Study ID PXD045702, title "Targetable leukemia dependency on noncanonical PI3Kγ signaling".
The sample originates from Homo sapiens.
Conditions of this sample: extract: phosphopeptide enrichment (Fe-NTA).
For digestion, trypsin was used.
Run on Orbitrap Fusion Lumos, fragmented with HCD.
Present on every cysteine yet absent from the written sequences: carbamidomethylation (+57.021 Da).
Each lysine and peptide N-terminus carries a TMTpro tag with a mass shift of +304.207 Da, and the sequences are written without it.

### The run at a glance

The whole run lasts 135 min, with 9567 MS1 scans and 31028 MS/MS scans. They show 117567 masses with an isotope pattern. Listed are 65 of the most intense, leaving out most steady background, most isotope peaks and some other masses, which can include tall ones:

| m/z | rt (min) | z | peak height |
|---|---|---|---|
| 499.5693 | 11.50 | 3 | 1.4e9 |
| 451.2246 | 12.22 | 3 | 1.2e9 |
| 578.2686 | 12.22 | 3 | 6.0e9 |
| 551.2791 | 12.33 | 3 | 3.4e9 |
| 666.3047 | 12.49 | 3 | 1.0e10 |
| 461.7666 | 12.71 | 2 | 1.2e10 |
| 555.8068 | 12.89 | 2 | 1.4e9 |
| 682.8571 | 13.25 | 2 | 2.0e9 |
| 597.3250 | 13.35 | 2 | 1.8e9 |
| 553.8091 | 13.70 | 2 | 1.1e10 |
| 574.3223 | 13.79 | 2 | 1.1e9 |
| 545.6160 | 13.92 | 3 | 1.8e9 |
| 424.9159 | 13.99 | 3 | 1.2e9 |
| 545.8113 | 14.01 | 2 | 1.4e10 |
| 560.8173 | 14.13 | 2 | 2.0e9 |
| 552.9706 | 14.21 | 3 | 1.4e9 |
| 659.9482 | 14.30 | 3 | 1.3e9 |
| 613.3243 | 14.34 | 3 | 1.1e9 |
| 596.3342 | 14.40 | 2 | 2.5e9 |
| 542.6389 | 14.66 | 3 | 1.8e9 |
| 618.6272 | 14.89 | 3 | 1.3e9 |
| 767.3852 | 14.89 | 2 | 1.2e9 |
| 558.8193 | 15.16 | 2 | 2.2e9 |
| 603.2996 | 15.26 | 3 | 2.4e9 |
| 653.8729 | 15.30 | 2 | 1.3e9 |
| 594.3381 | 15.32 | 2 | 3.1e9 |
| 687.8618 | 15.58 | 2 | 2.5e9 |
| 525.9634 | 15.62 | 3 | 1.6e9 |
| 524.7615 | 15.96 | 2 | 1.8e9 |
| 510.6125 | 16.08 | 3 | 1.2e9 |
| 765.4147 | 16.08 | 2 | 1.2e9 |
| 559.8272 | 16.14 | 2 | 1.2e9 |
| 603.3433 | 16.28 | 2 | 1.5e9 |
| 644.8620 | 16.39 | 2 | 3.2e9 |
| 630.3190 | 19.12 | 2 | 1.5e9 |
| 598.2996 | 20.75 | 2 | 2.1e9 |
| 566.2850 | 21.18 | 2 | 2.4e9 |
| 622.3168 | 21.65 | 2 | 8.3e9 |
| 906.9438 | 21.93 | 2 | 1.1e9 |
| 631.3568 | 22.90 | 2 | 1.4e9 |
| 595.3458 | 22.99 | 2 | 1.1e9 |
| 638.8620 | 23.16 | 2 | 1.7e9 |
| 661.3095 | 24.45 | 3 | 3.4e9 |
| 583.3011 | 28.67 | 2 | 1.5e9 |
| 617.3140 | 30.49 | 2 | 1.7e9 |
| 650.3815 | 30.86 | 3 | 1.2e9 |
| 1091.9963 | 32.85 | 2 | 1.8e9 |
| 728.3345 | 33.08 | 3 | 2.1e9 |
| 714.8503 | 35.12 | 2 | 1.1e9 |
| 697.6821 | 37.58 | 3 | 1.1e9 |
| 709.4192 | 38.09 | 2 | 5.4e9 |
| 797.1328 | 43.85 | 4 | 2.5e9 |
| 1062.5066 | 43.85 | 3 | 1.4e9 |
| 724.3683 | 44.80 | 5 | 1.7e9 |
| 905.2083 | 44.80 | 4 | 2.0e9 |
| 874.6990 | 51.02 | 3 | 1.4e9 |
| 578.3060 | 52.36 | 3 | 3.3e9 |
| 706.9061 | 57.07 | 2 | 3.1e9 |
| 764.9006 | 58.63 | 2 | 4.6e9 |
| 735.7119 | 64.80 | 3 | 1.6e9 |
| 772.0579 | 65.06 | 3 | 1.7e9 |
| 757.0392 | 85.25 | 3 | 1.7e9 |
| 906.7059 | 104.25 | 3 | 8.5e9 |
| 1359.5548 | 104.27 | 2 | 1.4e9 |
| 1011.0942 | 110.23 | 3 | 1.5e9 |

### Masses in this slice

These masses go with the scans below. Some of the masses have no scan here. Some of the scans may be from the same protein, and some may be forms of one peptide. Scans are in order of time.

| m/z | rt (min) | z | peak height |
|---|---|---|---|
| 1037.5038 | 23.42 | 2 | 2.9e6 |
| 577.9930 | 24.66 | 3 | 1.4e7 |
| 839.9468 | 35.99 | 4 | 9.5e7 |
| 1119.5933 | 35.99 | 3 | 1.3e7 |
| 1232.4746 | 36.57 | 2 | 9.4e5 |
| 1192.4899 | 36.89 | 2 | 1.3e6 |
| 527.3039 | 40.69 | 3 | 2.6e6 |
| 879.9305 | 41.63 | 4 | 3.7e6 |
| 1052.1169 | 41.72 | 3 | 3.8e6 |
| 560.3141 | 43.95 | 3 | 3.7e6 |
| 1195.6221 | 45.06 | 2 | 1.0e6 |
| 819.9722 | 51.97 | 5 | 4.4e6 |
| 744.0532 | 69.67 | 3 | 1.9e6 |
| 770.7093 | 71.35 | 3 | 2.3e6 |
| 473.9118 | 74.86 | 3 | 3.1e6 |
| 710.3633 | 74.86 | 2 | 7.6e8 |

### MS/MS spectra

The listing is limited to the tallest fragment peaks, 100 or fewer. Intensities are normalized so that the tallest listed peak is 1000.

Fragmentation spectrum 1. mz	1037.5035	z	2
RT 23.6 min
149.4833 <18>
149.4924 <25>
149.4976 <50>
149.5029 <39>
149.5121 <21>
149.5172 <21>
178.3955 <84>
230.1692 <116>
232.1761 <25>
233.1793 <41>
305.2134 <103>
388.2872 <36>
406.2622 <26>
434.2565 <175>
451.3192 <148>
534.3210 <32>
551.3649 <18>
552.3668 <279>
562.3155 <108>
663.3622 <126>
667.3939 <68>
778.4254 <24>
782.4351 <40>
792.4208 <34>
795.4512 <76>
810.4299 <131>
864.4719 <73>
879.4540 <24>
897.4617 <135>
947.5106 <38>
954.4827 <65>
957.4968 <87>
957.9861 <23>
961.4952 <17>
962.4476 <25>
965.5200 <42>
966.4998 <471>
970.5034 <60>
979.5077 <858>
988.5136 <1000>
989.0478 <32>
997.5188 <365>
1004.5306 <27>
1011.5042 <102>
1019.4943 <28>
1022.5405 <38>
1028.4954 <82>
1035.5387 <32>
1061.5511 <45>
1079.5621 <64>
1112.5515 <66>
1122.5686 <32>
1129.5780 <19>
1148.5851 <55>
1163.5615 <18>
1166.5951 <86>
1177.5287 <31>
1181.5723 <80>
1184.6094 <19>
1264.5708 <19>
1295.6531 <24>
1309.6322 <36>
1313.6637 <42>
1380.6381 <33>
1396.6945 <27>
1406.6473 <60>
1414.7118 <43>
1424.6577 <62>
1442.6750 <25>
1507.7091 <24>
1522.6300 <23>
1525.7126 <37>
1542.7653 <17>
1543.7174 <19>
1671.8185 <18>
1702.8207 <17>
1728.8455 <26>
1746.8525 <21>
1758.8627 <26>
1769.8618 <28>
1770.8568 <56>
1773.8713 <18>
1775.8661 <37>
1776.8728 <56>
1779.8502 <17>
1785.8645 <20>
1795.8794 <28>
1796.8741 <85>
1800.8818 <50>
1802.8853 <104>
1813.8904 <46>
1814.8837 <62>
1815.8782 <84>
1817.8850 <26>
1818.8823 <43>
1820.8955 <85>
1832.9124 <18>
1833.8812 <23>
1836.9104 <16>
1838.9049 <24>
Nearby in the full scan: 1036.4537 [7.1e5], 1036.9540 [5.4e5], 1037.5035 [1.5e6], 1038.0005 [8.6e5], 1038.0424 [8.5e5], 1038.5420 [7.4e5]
Ions assigned:
p-H3PO4++: 988.51
y2+: 552.37
b1+: 434.26
y1+: 451.32
b5+: 897.46
b4+: 810.43
b3+: 663.36
b2+: 562.32
whole tag: 305.21
b7+: 1011.50
y9-H3PO4+: 1166.60
p-H2O++: 1028.50
b9-H3PO4+: 1181.57
y4+: 795.45
y5-H3PO4+: 864.47
y3+: 667.39
b8+: 1112.55
b6+: 954.48
y8-H3PO4+: 1079.56
b11-H3PO4+: 1424.66
y11-H3PO4+: 1414.71
y6-H3PO4+: 965.52
y10-H3PO4+: 1313.66
a4+: 782.44
y7-H3PO4+: 1022.54
b12-H3PO4+: 1525.71
b10-H3PO4+: 1309.63
b4-H2O+: 792.42
a2+: 534.32
y8+: 1177.53
a1+: 406.26
y5+: 962.45
b5-H2O+: 879.45
y4-NH3+: 778.43
b11+: 1522.63
y9+: 1264.57
y12-H3PO4+: 1542.77
Best match: EQTFSGGTS[Phospho]QDTK
Confidence: 99%
Source protein: Thyroid hormone receptor-associated protein 3 (THRAP3, Q9Y2W1)

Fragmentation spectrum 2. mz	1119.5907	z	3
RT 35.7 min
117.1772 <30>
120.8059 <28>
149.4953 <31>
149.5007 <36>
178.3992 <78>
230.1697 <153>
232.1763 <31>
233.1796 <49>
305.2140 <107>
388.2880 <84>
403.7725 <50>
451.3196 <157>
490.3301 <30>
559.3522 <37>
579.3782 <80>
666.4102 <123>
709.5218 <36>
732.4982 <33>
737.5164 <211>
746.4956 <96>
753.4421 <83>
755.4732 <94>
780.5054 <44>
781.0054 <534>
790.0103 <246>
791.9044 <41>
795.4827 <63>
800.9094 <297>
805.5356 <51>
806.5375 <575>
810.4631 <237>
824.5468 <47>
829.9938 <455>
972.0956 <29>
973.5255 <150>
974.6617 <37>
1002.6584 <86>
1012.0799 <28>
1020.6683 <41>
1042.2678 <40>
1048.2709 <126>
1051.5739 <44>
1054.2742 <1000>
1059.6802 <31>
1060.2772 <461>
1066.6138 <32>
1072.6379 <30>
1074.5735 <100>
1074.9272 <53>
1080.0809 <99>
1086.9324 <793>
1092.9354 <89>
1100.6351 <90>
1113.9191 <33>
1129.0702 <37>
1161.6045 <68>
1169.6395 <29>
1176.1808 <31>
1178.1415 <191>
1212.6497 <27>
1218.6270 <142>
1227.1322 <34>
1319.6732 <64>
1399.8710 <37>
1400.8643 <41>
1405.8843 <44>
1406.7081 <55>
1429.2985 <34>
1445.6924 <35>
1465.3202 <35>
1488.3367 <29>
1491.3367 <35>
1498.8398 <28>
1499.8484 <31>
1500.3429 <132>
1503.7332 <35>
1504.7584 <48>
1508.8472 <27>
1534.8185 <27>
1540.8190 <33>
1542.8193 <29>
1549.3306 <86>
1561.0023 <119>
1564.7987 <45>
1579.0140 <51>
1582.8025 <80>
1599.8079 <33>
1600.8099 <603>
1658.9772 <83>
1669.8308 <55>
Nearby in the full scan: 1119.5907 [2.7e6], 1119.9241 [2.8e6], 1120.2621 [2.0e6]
Ions assigned:
p-H3PO4+++: 1086.93
y13+: 1600.81
b2-H3PO4+: 806.54
b7-H3PO4++: 829.99
y13++: 800.91
y5+: 810.46
b1+: 737.52
y18-H3PO4++: 1178.14
y1+: 451.32
y6+: 973.53
y9+: 1218.63
y3+: 666.41
whole tag: 305.21
y7+: 1074.57
y16-H3PO4++: 1080.08
b6-H3PO4++: 746.50
b4+: 1100.64
b4-H3PO4+: 1002.66
y4+: 753.44
b7-H3PO4+: 1658.98
y13-H2O+: 1582.80
y2+: 579.38
y8+: 1161.60
y10+: 1319.67
b6++: 795.48
y11+: 1406.71
y14-H3PO4+: 1669.83
b2-H3PO4++: 403.77
y15-H3PO4++: 1051.57
y13-H2O++: 791.90
y16++: 1129.07
a1+: 709.52
y18++: 1227.13
p-NH3+++: 1113.92
b5-H3PO4+: 1059.68
int. GK: 490.33
a4+: 1072.64
Best match: KS[Phospho]PVGKS[Phospho]PPSTGSTYGSSQK
Confidence: 99%
Source protein: Thyroid hormone receptor-associated protein 3 (THRAP3, Q9Y2W1)

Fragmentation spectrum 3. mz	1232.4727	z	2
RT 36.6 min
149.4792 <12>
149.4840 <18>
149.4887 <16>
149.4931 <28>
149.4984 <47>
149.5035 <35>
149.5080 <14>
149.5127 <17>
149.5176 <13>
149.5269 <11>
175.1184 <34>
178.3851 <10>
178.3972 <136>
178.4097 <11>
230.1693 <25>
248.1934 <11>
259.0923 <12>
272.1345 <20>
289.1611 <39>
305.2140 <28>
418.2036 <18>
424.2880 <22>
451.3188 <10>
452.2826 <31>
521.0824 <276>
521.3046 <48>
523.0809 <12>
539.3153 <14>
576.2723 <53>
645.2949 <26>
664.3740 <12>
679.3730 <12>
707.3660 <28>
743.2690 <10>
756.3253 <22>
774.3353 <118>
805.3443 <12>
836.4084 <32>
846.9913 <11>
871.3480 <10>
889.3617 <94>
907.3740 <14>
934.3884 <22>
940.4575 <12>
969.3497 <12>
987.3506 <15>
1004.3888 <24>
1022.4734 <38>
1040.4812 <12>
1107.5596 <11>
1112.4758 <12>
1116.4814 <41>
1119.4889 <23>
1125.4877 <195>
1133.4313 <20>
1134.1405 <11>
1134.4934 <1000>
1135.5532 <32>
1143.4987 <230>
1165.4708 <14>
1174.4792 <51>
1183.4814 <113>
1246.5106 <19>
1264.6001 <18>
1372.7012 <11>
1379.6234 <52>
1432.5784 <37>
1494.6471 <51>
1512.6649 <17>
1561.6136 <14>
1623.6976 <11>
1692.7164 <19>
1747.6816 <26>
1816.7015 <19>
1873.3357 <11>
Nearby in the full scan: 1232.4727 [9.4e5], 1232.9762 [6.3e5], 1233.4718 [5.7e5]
Ions assigned:
y7-H3PO4+: 774.34
p-H3PO4++: 1183.48
y8-H3PO4+: 889.36
y5+: 576.27
b10-H3PO4+: 1379.62
b11-H3PO4+: 1494.65
b2-H3PO4+: 521.30
y2+: 289.16
b7-H3PO4+: 1022.47
y13-H3PO4+: 1432.58
y1+: 175.12
b5-H3PO4+: 836.41
b8-H3PO4+: 1135.55
b1+: 452.28
b4-H3PO4+: 707.37
whole tag: 305.21
y16-H3PO4+: 1747.68
y6-H3PO4+: 645.29
y9-H3PO4+: 1004.39
a1+: 424.29
b5+: 934.39
y2-NH3+: 272.13
y10-H3PO4+: 1133.43
y11-H3PO4+: 1246.51
b9-H3PO4+: 1264.60
y3+: 418.20
y14-H3PO4+: 1561.61
b4+: 805.34
b12-H3PO4+: 1623.70
y6+: 743.27
Best match: FS[Phospho]GEEGEIEDDES[Phospho]GTENR
Confidence: 98%
Source protein: Thyroid hormone receptor-associated protein 3 (THRAP3, Q9Y2W1)

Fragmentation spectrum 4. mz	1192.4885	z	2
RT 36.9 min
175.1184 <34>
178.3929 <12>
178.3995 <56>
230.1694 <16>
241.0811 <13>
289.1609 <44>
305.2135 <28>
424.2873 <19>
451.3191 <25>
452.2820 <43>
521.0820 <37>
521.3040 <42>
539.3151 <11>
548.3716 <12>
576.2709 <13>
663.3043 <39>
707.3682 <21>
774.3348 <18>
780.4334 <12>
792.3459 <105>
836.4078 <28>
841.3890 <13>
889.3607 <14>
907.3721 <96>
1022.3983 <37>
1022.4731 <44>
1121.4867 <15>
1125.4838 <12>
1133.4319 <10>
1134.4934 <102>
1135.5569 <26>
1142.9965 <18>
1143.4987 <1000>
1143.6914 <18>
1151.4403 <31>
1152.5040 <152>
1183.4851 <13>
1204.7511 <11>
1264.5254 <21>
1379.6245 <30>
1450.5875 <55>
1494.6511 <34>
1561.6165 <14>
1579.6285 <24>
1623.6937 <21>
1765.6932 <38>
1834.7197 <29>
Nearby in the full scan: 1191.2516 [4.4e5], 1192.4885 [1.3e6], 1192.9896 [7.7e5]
Against scan 3, the neutral mass is about 79.97 Da lighter. Recurring here: that scan's b1+, y1+, y2+ and y5+. Shifted by that mass: that scan's y6+ to 663.30.
Ions assigned:
p-H3PO4++: 1143.50
y7+: 792.35
y8+: 907.37
y13+: 1450.59
y2+: 289.16
b7-H3PO4+: 1022.47
b1+: 452.28
b2-H3PO4+: 521.30
y6+: 663.30
y16+: 1765.69
y9+: 1022.40
y1+: 175.12
b11-H3PO4+: 1494.65
y10+: 1151.44
b10-H3PO4+: 1379.62
y17-H3PO4+: 1834.72
b5-H3PO4+: 836.41
whole tag: 305.21
b8-H3PO4+: 1135.56
y14+: 1579.63
b4-H3PO4+: 707.37
y11+: 1264.53
b12-H3PO4+: 1623.69
a1+: 424.29
y7-H2O+: 774.33
y8-H2O+: 889.36
y14-H2O+: 1561.62
p-H2O++: 1183.49
y5+: 576.27
y10-H2O+: 1133.43
Best match: FS[Phospho]GEEGEIEDDESGTENR
Confidence: 99%
Source protein: Thyroid hormone receptor-associated protein 3 (THRAP3, Q9Y2W1)

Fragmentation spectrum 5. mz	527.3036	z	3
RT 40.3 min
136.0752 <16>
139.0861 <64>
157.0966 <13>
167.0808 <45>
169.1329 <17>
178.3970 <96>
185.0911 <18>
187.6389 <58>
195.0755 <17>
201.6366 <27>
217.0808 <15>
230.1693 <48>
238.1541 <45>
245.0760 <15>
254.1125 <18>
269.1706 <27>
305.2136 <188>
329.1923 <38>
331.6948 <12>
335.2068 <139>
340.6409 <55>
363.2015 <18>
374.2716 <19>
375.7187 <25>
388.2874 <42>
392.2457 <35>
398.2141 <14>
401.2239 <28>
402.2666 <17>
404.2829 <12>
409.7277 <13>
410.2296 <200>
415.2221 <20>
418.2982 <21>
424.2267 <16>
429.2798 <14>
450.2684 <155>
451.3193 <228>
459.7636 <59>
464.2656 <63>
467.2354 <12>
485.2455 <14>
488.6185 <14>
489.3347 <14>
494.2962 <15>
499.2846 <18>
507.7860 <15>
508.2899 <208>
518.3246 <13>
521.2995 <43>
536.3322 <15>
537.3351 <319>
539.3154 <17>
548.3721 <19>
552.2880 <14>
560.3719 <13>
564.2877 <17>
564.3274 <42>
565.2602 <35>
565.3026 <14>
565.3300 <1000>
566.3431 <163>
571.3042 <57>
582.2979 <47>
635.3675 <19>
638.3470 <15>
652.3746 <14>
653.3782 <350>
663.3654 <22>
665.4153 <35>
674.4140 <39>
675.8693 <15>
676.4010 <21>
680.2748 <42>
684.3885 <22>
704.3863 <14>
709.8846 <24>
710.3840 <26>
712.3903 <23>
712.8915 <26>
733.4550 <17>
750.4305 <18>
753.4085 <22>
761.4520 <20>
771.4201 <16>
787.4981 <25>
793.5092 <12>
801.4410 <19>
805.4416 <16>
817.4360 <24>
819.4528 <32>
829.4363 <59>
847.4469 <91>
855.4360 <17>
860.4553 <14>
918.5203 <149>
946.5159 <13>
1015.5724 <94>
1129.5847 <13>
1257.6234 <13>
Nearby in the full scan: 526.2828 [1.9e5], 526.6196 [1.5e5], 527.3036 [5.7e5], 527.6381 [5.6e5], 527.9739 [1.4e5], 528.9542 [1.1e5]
Ions assigned:
y3+: 653.38
y1+: 451.32
whole tag: 305.21
y2+: 566.34
b6++: 464.27
p-H2O+++: 521.30
y4++: 375.72
y3-H2O+: 635.37
y4+: 750.43
b7++: 507.79
b8+: 1129.58
b1+: 404.28
Best match: VHTSTPSDK
Confidence: 45%
Source protein: Histone-lysine N-methyltransferase 2A (KMT2A, Q03164), if the peptide is right

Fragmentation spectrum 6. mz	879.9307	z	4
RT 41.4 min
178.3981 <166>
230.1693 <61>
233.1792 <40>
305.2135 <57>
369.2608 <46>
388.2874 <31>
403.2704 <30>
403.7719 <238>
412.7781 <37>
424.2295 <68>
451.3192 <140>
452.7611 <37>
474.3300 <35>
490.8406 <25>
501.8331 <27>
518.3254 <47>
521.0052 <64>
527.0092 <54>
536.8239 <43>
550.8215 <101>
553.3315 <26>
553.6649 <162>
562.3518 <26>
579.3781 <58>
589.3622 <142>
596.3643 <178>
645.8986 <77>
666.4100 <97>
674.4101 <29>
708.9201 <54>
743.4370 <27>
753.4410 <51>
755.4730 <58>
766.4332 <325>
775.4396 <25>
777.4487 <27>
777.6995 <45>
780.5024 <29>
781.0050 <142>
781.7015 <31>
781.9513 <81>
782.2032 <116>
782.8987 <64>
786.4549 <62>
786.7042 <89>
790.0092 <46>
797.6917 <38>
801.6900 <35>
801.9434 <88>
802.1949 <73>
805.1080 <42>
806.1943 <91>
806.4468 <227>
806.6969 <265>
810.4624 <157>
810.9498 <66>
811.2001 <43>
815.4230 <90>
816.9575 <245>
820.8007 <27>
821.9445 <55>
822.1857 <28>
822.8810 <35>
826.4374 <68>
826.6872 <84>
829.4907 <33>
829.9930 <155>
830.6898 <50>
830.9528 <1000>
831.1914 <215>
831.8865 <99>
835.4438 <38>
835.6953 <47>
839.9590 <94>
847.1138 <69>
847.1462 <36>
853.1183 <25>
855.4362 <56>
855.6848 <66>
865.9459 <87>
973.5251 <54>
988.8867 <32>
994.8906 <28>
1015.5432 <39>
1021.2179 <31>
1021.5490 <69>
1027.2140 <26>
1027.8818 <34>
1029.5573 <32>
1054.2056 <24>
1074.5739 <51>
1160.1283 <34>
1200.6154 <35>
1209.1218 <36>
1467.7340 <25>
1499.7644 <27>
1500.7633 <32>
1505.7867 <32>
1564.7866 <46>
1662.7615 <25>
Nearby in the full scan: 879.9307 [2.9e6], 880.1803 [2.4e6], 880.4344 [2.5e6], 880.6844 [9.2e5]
Compared with scan 2, the neutral mass is about 159.94 Da heavier. The peaks in common include that scan's y1+, y2+, y3+, y4+, y5+, y6+ and y7+.
Ions assigned:
b2-H3PO4++: 403.77
y5+: 810.46
b7-H3PO4++: 829.99
y1+: 451.32
b4++: 550.82
y13-H3PO4++: 831.89
y3+: 666.41
p-H3PO4++++ isotope: 855.68
y2+: 579.38
whole tag: 305.21
p-H3PO4++++: 855.44
y6+: 973.53
y4+: 753.44
y7+: 1074.57
b1++: 369.26
b2++: 452.76
y9-H3PO4+: 1200.62
b4-H3PO4++: 501.83
y2-NH3+: 562.35
y13-H3PO4+: 1662.76
Best match: KS[Phospho]PVGKS[Phospho]PPS[Phospho]TGS[Phospho]TYGSSQK
Confidence: 60%
Alternative assignments: KS[Phospho]PVGKS[Phospho]PPST[Phospho]GS[Phospho]TYGSSQK (prob. 25%); KS[Phospho]PVGKS[Phospho]PPS[Phospho]T[Phospho]GSTYGSSQK (prob. 10%)
Source protein: Thyroid hormone receptor-associated protein 3 (THRAP3, Q9Y2W1)

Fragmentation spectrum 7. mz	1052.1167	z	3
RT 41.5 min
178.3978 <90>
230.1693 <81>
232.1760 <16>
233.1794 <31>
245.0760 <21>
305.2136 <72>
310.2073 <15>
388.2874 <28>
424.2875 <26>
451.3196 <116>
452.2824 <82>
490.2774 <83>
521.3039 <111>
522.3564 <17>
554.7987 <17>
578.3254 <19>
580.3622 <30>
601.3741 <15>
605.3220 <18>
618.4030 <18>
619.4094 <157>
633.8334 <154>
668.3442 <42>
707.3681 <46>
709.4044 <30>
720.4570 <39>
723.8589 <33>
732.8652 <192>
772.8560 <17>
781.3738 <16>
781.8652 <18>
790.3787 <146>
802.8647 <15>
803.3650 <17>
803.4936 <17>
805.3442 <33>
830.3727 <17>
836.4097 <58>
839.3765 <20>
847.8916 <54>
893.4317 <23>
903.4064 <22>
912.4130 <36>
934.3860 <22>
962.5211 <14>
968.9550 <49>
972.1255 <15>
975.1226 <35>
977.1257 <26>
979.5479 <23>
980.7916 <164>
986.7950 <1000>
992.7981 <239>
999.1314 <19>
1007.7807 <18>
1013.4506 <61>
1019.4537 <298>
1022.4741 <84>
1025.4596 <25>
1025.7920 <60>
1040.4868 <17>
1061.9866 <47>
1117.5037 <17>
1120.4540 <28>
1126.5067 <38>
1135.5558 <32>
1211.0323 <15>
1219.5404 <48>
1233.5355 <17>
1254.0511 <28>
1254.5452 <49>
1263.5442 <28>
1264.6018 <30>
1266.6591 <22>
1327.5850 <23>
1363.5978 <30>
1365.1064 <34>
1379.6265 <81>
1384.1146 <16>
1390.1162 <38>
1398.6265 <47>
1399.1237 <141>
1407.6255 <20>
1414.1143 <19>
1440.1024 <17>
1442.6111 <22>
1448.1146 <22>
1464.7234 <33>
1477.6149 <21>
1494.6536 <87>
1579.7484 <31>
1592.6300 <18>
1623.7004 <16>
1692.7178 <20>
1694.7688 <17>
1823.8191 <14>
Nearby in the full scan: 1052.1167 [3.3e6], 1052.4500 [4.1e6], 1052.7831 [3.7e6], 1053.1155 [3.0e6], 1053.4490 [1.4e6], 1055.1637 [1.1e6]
Against scan 3, this peptide measures about 690.40 Da heavier. Shared peaks include scan 3's b1+, b4+ and b5+. Shifted by that mass: scan 3's y2+ to 979.55 (y5+ here), y5+ to 1266.66 (y8+ here).
Ions assigned:
p-H3PO4+++: 1019.45
y10-H3PO4++: 732.87
y8++: 633.83
y11-H3PO4++: 790.38
y1+: 451.32
b2-H3PO4+: 521.30
b11-H3PO4+: 1494.65
b7-H3PO4+: 1022.47
y5++: 490.28
b1+: 452.28
b10-H3PO4+: 1379.63
whole tag: 305.21
b5-H3PO4+: 836.41
y12-H3PO4++: 847.89
y14-H3PO4++: 968.96
y19-H3PO4++: 1219.54
y16-H3PO4++: 1061.99
b4-H3PO4+: 707.37
y9-H3PO4++: 668.34
y17-H3PO4++: 1126.51
y13-H3PO4++: 912.41
b4+: 805.34
y10-H3PO4+: 1464.72
b8-H3PO4+: 1135.56
y11-H3PO4+: 1579.75
y2+: 580.36
b9-H3PO4+: 1264.60
y3+: 709.40
b7+: 1120.45
a1+: 424.29
b6-H3PO4+: 893.43
y5+: 979.55
y8+: 1266.66
b5+: 934.39
b10+: 1477.61
int. ED: 245.08
b3-H3PO4+: 578.33
y7++: 605.32
b11+: 1592.63
y10-H2O++: 772.86
y6++: 554.80
b8+: 1233.54
y12-H3PO4+: 1694.77
b12-H3PO4+: 1623.70
y13-H3PO4+: 1823.82
y5-NH3+: 962.52
Best match: FS[Phospho]GEEGEIEDDES[Phospho]GTENREEK
Confidence: 99%
Source protein: Thyroid hormone receptor-associated protein 3 (THRAP3, Q9Y2W1)

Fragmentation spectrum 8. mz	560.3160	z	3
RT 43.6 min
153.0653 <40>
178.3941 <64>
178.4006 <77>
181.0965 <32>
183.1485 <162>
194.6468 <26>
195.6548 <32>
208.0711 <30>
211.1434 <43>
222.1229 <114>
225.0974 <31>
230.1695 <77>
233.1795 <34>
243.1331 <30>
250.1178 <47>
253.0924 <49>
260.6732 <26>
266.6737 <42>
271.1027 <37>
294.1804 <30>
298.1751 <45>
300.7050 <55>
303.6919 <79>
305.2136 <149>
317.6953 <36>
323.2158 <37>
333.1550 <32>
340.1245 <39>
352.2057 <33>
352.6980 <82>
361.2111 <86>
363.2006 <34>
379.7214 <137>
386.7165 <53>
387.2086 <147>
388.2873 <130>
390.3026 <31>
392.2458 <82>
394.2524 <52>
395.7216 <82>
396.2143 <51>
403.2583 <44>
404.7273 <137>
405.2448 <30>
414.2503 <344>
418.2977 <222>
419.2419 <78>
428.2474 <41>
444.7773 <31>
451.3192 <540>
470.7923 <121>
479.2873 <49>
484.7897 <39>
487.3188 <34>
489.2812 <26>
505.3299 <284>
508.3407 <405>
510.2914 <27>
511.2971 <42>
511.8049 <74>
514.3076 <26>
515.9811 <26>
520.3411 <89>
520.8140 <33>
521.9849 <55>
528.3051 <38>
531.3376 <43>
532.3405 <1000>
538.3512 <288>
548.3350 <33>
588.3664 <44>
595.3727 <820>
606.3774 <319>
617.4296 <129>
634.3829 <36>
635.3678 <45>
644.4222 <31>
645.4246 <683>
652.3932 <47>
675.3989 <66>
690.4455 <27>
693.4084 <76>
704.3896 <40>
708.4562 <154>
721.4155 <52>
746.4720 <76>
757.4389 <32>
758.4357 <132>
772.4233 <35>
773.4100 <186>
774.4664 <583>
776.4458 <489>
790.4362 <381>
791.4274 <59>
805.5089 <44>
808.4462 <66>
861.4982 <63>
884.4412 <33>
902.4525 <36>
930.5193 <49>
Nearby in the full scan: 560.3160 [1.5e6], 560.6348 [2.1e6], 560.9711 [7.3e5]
Ions assigned:
y3+: 595.37
y1+: 451.32
b5-H3PO4+: 776.45
y2+: 508.34
b3+: 606.38
b2+: 505.33
y4+: 708.46
whole tag: 305.21
b1+: 392.25
b4+: 693.41
b4-H2O+: 675.40
y5-H2O++: 394.25
int. PLS: 298.18
b3-H2O+: 588.37
y5+: 805.51
y5++: 403.26
b2-H2O+: 487.32
y6-H3PO4++: 444.78
y4-H2O+: 690.45
Best match: SITST[Phospho]PLSGK
Confidence: 98%
Source protein: Ankycorbin (RAI14, Q9P0K7)

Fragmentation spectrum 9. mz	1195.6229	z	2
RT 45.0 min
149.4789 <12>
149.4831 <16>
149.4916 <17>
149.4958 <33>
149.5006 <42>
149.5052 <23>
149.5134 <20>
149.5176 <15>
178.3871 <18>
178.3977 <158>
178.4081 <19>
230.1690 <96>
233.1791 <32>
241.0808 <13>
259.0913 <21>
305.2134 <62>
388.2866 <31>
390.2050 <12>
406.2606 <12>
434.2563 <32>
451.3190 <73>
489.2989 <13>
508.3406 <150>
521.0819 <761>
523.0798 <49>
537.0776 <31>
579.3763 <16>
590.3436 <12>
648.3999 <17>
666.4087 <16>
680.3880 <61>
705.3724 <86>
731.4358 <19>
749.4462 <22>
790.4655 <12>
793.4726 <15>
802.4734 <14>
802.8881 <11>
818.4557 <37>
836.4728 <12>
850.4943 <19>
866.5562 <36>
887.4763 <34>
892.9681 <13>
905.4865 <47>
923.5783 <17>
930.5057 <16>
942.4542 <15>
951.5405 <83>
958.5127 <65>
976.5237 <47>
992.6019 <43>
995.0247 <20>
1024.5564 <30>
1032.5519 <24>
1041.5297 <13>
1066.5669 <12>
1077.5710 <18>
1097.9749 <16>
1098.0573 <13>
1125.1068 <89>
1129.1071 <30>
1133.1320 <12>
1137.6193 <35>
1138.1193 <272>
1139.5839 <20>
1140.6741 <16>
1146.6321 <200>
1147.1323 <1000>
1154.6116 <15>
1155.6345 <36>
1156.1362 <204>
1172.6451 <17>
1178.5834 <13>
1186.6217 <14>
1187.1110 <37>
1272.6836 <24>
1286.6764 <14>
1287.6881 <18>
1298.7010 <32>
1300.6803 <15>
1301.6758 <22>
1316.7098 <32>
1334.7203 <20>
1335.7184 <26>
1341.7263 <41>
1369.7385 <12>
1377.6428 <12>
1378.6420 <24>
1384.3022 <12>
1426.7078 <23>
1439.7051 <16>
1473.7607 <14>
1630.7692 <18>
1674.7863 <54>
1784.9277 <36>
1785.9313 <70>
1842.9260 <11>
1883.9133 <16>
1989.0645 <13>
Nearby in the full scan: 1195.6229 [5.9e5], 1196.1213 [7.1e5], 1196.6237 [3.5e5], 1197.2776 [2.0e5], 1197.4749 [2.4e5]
Ions assigned:
p-H3PO4++: 1146.63
y2+: 508.34
y7+: 951.54
y1+: 451.32
b12-H3PO4+ isotope: 1785.93
whole tag: 305.21
y4+: 680.39
b4-H3PO4+: 992.60
b7-H3PO4+: 1341.73
p-NH3++: 1187.11
b2+: 866.56
b12-H3PO4+: 1784.93
b1+: 434.26
y12-H3PO4+: 1426.71
y6+: 850.49
b3+: 923.58
b7+: 1439.71
y5+: 793.47
p-H2O++: 1186.62
b12-H3PO4++: 892.97
a1+: 406.26
y8+: 1066.57
Best match: EKGS[Phospho]FSDTGLGDGK
Confidence: 90%
Alternative assignments: EKGSFS[Phospho]DTGLGDGK (prob. 10%)
Source protein: Thyroid hormone receptor-associated protein 3 (THRAP3, Q9Y2W1)

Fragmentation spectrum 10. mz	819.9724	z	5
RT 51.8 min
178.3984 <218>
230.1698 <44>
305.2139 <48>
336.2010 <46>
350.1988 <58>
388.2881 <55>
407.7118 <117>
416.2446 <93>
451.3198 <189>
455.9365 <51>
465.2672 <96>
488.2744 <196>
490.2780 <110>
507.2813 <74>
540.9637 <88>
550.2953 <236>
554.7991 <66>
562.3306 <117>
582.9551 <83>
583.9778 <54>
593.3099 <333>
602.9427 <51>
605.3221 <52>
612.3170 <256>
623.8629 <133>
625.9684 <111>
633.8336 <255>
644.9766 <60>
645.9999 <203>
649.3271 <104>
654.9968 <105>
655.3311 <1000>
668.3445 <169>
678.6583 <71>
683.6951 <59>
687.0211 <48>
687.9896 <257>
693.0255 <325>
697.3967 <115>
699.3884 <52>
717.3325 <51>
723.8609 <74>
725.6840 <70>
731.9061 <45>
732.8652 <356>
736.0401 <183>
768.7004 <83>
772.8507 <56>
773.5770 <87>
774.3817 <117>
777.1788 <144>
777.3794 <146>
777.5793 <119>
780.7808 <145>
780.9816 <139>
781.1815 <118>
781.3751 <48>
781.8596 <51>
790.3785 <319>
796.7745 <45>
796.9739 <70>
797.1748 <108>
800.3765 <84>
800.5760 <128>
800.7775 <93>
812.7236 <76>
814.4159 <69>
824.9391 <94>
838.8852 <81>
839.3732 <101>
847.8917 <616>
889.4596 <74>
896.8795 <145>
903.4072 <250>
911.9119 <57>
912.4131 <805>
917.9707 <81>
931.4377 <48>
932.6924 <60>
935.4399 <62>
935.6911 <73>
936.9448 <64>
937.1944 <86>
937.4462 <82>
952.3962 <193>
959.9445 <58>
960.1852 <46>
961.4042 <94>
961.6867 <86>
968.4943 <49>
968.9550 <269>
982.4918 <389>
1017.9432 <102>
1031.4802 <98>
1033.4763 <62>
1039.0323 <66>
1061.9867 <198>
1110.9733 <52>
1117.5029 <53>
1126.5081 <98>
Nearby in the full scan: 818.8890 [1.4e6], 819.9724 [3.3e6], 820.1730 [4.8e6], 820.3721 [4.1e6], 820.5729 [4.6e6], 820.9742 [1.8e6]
Relative to scan 7, this peptide measures about 941.50 Da heavier. Recurring here: that scan's y1+, y5++, y6++, y7++ and y8++.
Ions assigned:
y13-H3PO4++: 912.41
y12-H3PO4++: 847.89
b12-H3PO4++: 982.49
y10-H3PO4++: 732.87
y11-H3PO4++: 790.38
y14-H3PO4++: 968.96
b12+++: 687.99
y8++: 633.83
y16-H3PO4++: 1061.99
y13-H2O++: 952.40
y1+: 451.32
y9-H3PO4++: 668.34
y12++: 896.88
b5++: 623.86
p-H3PO4^5 isotope: 800.58
b2+: 562.33
b4++: 407.71
b6++: 697.40
b10+++: 625.97
y5++: 490.28
y14++: 1017.94
y11++: 839.37
b12++: 1031.48
y17-H3PO4++: 1126.51
b6+++: 465.27
b9-H3PO4++: 824.94
y13++: 961.40
p-H3PO4^5 2nd isotope: 800.78
b5+++: 416.24
p-H3PO4^5: 800.38
b9+++: 582.96
b14+++: 768.70
b11-H3PO4++: 917.97
b10-H3PO4++: 889.46
b13+++: 725.68
b4+: 814.42
b13-H3PO4++: 1039.03
y6++: 554.80
y15-H3PO4++: 1033.48
b11+++: 644.98
b3++: 350.20
y10-H2O++: 772.85
y16++: 1110.97
b3+: 699.39
y7++: 605.32
y9++: 717.33
y10++: 781.86
whole tag: 305.21
b7-H3PO4++: 731.91
Best match: WAHDKFS[Phospho]GEEGEIEDDES[Phospho]GTENREEK
Confidence: 95%
Source protein: Thyroid hormone receptor-associated protein 3 (THRAP3, Q9Y2W1)

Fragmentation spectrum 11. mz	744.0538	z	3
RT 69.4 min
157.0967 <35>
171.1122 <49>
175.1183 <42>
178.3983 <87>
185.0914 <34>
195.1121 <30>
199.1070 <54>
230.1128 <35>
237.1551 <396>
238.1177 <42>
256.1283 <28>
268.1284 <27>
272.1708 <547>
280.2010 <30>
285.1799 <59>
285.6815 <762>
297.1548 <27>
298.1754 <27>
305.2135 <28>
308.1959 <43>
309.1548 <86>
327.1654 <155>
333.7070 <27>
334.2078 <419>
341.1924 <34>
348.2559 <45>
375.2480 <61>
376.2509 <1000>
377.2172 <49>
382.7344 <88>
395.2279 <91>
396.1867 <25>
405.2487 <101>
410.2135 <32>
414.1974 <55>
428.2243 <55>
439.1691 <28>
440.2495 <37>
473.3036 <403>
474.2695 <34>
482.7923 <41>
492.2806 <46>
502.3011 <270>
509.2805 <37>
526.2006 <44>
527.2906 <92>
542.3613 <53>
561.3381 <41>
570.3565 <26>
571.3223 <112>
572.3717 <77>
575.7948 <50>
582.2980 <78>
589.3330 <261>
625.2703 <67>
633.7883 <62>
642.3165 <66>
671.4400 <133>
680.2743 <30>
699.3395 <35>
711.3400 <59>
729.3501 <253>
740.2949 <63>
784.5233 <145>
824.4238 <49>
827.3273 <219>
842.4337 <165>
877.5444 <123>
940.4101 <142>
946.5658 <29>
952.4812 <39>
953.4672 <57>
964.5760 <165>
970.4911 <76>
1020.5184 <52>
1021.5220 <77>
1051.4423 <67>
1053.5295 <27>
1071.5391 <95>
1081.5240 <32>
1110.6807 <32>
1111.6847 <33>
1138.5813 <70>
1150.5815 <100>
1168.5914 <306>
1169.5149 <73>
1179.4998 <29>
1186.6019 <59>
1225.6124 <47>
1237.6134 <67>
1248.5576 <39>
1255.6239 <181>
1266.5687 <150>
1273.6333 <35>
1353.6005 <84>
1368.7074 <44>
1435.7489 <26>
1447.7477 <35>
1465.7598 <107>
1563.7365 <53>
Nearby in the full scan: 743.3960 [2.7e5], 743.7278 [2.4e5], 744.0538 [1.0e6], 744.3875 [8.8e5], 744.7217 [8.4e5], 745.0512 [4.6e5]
Ions assigned:
b1+: 376.25
y2+: 272.17
b2+: 473.30
y11-H3PO4+: 1168.59
int. PPPPI: 502.30
int. PPPPIS: 589.33
y7-H3PO4+: 729.35
y7+: 827.33
y12-H3PO4+: 1255.62
y8-H3PO4+: 842.43
b7+: 964.58
int. PTQ: 327.17
y11+: 1266.57
y8+: 940.41
b6+: 877.54
y14-H3PO4+: 1465.76
int. PPPI: 405.25
y10-H3PO4+: 1071.54
y5-H3PO4+: 527.29
int. PPIS: 395.23
int. PTQ-H2O: 309.15
y12+: 1353.60
y9-H3PO4+: 970.49
y10+: 1169.51
y5+: 625.27
y9-NH3+: 1051.44
y6-H3PO4+: 642.32
y6+: 740.29
y11++: 633.79
int. SPTQ: 414.20
y4-H3PO4+: 428.22
int. PT: 199.11
a3+: 542.36
y14+: 1563.74
int. PT-CO: 171.11
int. PPPIS: 492.28
a1+: 348.26
y13-H3PO4+: 1368.71
y4+: 526.20
int. PPI: 308.20
y1+: 175.12
y11-H2O+: 1248.56
int. PTQL: 440.25
int. SP-CO: 157.10
int. TQ: 230.11
y3-H3PO4+: 341.19
int. SP: 185.09
int. PP: 195.11
b7-H2O+: 946.57
y3+: 439.17
whole tag: 305.21
int. PIS: 298.18
b3+: 570.36
Best match: APPPPISPTQLSDVSS[Phospho]PR
Confidence: 98%
Source protein: Ankycorbin (RAI14, Q9P0K7)

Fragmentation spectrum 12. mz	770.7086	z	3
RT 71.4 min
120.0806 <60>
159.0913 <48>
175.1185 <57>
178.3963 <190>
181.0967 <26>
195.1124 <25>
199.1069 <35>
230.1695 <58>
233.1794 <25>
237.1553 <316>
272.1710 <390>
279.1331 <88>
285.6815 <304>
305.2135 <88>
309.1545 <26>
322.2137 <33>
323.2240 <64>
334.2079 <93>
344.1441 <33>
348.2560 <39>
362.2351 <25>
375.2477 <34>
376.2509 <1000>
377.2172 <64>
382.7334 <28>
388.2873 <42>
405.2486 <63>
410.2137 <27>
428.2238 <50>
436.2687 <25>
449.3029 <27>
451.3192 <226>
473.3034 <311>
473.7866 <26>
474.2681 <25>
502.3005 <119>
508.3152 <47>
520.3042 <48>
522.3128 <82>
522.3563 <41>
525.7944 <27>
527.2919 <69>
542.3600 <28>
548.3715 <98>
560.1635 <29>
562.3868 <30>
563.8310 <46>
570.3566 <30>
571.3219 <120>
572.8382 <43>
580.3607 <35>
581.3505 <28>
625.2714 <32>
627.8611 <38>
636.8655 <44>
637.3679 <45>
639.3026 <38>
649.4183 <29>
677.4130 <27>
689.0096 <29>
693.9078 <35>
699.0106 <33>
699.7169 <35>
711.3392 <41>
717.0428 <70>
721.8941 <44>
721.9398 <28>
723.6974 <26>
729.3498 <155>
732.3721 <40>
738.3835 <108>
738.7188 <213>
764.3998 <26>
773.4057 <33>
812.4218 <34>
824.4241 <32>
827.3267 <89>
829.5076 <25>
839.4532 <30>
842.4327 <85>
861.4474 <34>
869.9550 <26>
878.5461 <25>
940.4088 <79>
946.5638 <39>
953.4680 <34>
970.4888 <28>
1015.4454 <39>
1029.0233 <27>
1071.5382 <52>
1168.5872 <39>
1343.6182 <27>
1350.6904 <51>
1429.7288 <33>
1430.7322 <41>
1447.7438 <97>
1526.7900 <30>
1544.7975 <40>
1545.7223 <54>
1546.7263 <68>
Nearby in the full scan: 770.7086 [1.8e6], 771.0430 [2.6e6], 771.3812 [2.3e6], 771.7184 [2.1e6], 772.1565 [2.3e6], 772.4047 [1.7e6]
Against scan 11, this peptide measures about 79.96 Da heavier. Recurring here: that scan's b1+, b2+, b3+, y1+, y2+, y5+, y7+ and y8+.
Ions assigned:
b1+: 376.25
y2+: 272.17
b2+: 473.30
y7-H3PO4+: 729.35
int. PPPPI: 502.30
y7+: 827.33
whole tag: 305.21
y8-H3PO4+: 842.43
y8+: 940.41
y5-H3PO4+: 527.29
y14-H3PO4+ isotope: 1546.73
int. PPPI: 405.25
y1+: 175.12
y14-H3PO4+: 1545.72
y10-H3PO4+: 1071.54
y4-H3PO4+: 428.22
a1+: 348.26
b7-H3PO4+: 946.56
y11-H3PO4+: 1168.59
y5+: 625.27
b3+: 570.36
a3+: 542.36
y9-H3PO4+: 970.49
Best match: APPPPIS[Phospho]PTQLSDVSS[Phospho]PR
Confidence: 95%
Alternative assignments: APPPPIS[Phospho]PTQLSDVS[Phospho]SPR (prob. 5%)
Source protein: Ankycorbin (RAI14, Q9P0K7)

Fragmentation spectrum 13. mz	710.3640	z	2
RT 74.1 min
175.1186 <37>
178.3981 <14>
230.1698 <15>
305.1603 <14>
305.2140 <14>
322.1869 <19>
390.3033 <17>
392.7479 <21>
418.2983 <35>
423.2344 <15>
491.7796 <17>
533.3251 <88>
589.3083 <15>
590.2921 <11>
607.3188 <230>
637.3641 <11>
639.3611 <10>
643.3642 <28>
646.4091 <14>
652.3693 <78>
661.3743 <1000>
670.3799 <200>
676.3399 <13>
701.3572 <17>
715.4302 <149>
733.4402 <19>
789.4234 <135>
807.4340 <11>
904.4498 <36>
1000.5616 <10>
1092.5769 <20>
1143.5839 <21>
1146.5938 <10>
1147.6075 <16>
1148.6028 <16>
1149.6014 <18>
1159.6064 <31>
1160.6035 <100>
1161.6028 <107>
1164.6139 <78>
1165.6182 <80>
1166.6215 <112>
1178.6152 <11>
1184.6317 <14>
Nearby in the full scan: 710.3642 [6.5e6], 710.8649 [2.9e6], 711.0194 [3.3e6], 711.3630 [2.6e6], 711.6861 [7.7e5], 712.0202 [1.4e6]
Ions assigned:
p-H3PO4++: 661.37
y5+: 607.32
b4-H3PO4+: 715.43
y7-H3PO4+: 789.42
b2+: 533.33
y1+: 175.12
y8-H3PO4+: 904.45
b1+: 418.30
y2+: 322.19
p-H2O++: 701.36
a1+: 390.30
y5-H2O+: 589.31
y3+: 423.23
y2-NH3+: 305.16
b3+: 646.41
whole tag: 305.21
y6-H3PO4+: 676.34
y5-NH3+: 590.29
b7-H3PO4+: 1000.56
Best match: IDIS[Phospho]PSTFR
Confidence: 99%
Source protein: Thyroid hormone receptor-associated protein 3 (THRAP3, Q9Y2W1)

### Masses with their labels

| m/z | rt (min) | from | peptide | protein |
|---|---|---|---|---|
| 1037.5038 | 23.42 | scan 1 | EQTFSGGTS[Phospho]QDTK | THRAP3 |
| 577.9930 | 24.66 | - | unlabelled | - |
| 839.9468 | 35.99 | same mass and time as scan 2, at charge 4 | KS[Phospho]PVGKS[Phospho]PPSTGSTYGSSQK | THRAP3 |
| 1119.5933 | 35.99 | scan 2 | KS[Phospho]PVGKS[Phospho]PPSTGSTYGSSQK | THRAP3 |
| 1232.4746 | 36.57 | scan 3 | FS[Phospho]GEEGEIEDDES[Phospho]GTENR | THRAP3 |
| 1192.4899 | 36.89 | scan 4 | FS[Phospho]GEEGEIEDDESGTENR | THRAP3 |
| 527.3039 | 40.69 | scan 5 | VHTSTPSDK (only a guess) | KMT2A, if the peptide is right |
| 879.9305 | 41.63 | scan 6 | KS[Phospho]PVGKS[Phospho]PPS[Phospho]TGS[Phospho]TYGSSQK (site uncertain) | THRAP3 |
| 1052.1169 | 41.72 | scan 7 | FS[Phospho]GEEGEIEDDES[Phospho]GTENREEK | THRAP3 |
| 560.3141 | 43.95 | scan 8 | SITST[Phospho]PLSGK | RAI14 |
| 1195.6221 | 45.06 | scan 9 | EKGS[Phospho]FSDTGLGDGK (site uncertain) | THRAP3 |
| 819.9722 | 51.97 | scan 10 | WAHDKFS[Phospho]GEEGEIEDDES[Phospho]GTENREEK | THRAP3 |
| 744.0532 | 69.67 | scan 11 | APPPPISPTQLSDVSS[Phospho]PR | RAI14 |
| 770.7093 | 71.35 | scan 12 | APPPPIS[Phospho]PTQLSDVSS[Phospho]PR (site uncertain) | RAI14 |
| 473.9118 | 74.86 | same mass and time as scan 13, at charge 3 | IDIS[Phospho]PSTFR | THRAP3 |
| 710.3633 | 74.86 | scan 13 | IDIS[Phospho]PSTFR | THRAP3 |

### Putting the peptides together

- Scans 1, 2, 3, 4, 6, 7, 9, 10 and 13: 7 peptides of Thyroid hormone receptor-associated protein 3 (THRAP3, Q9Y2W1). These scans cover residues 203-215, 314-333, 374-387, 679-687 and 922-947 of its 955 residues.
- Scans 8, 11 and 12: 2 peptides of Ankycorbin (RAI14, Q9P0K7). These scans cover residues 275-302 of its 980 residues.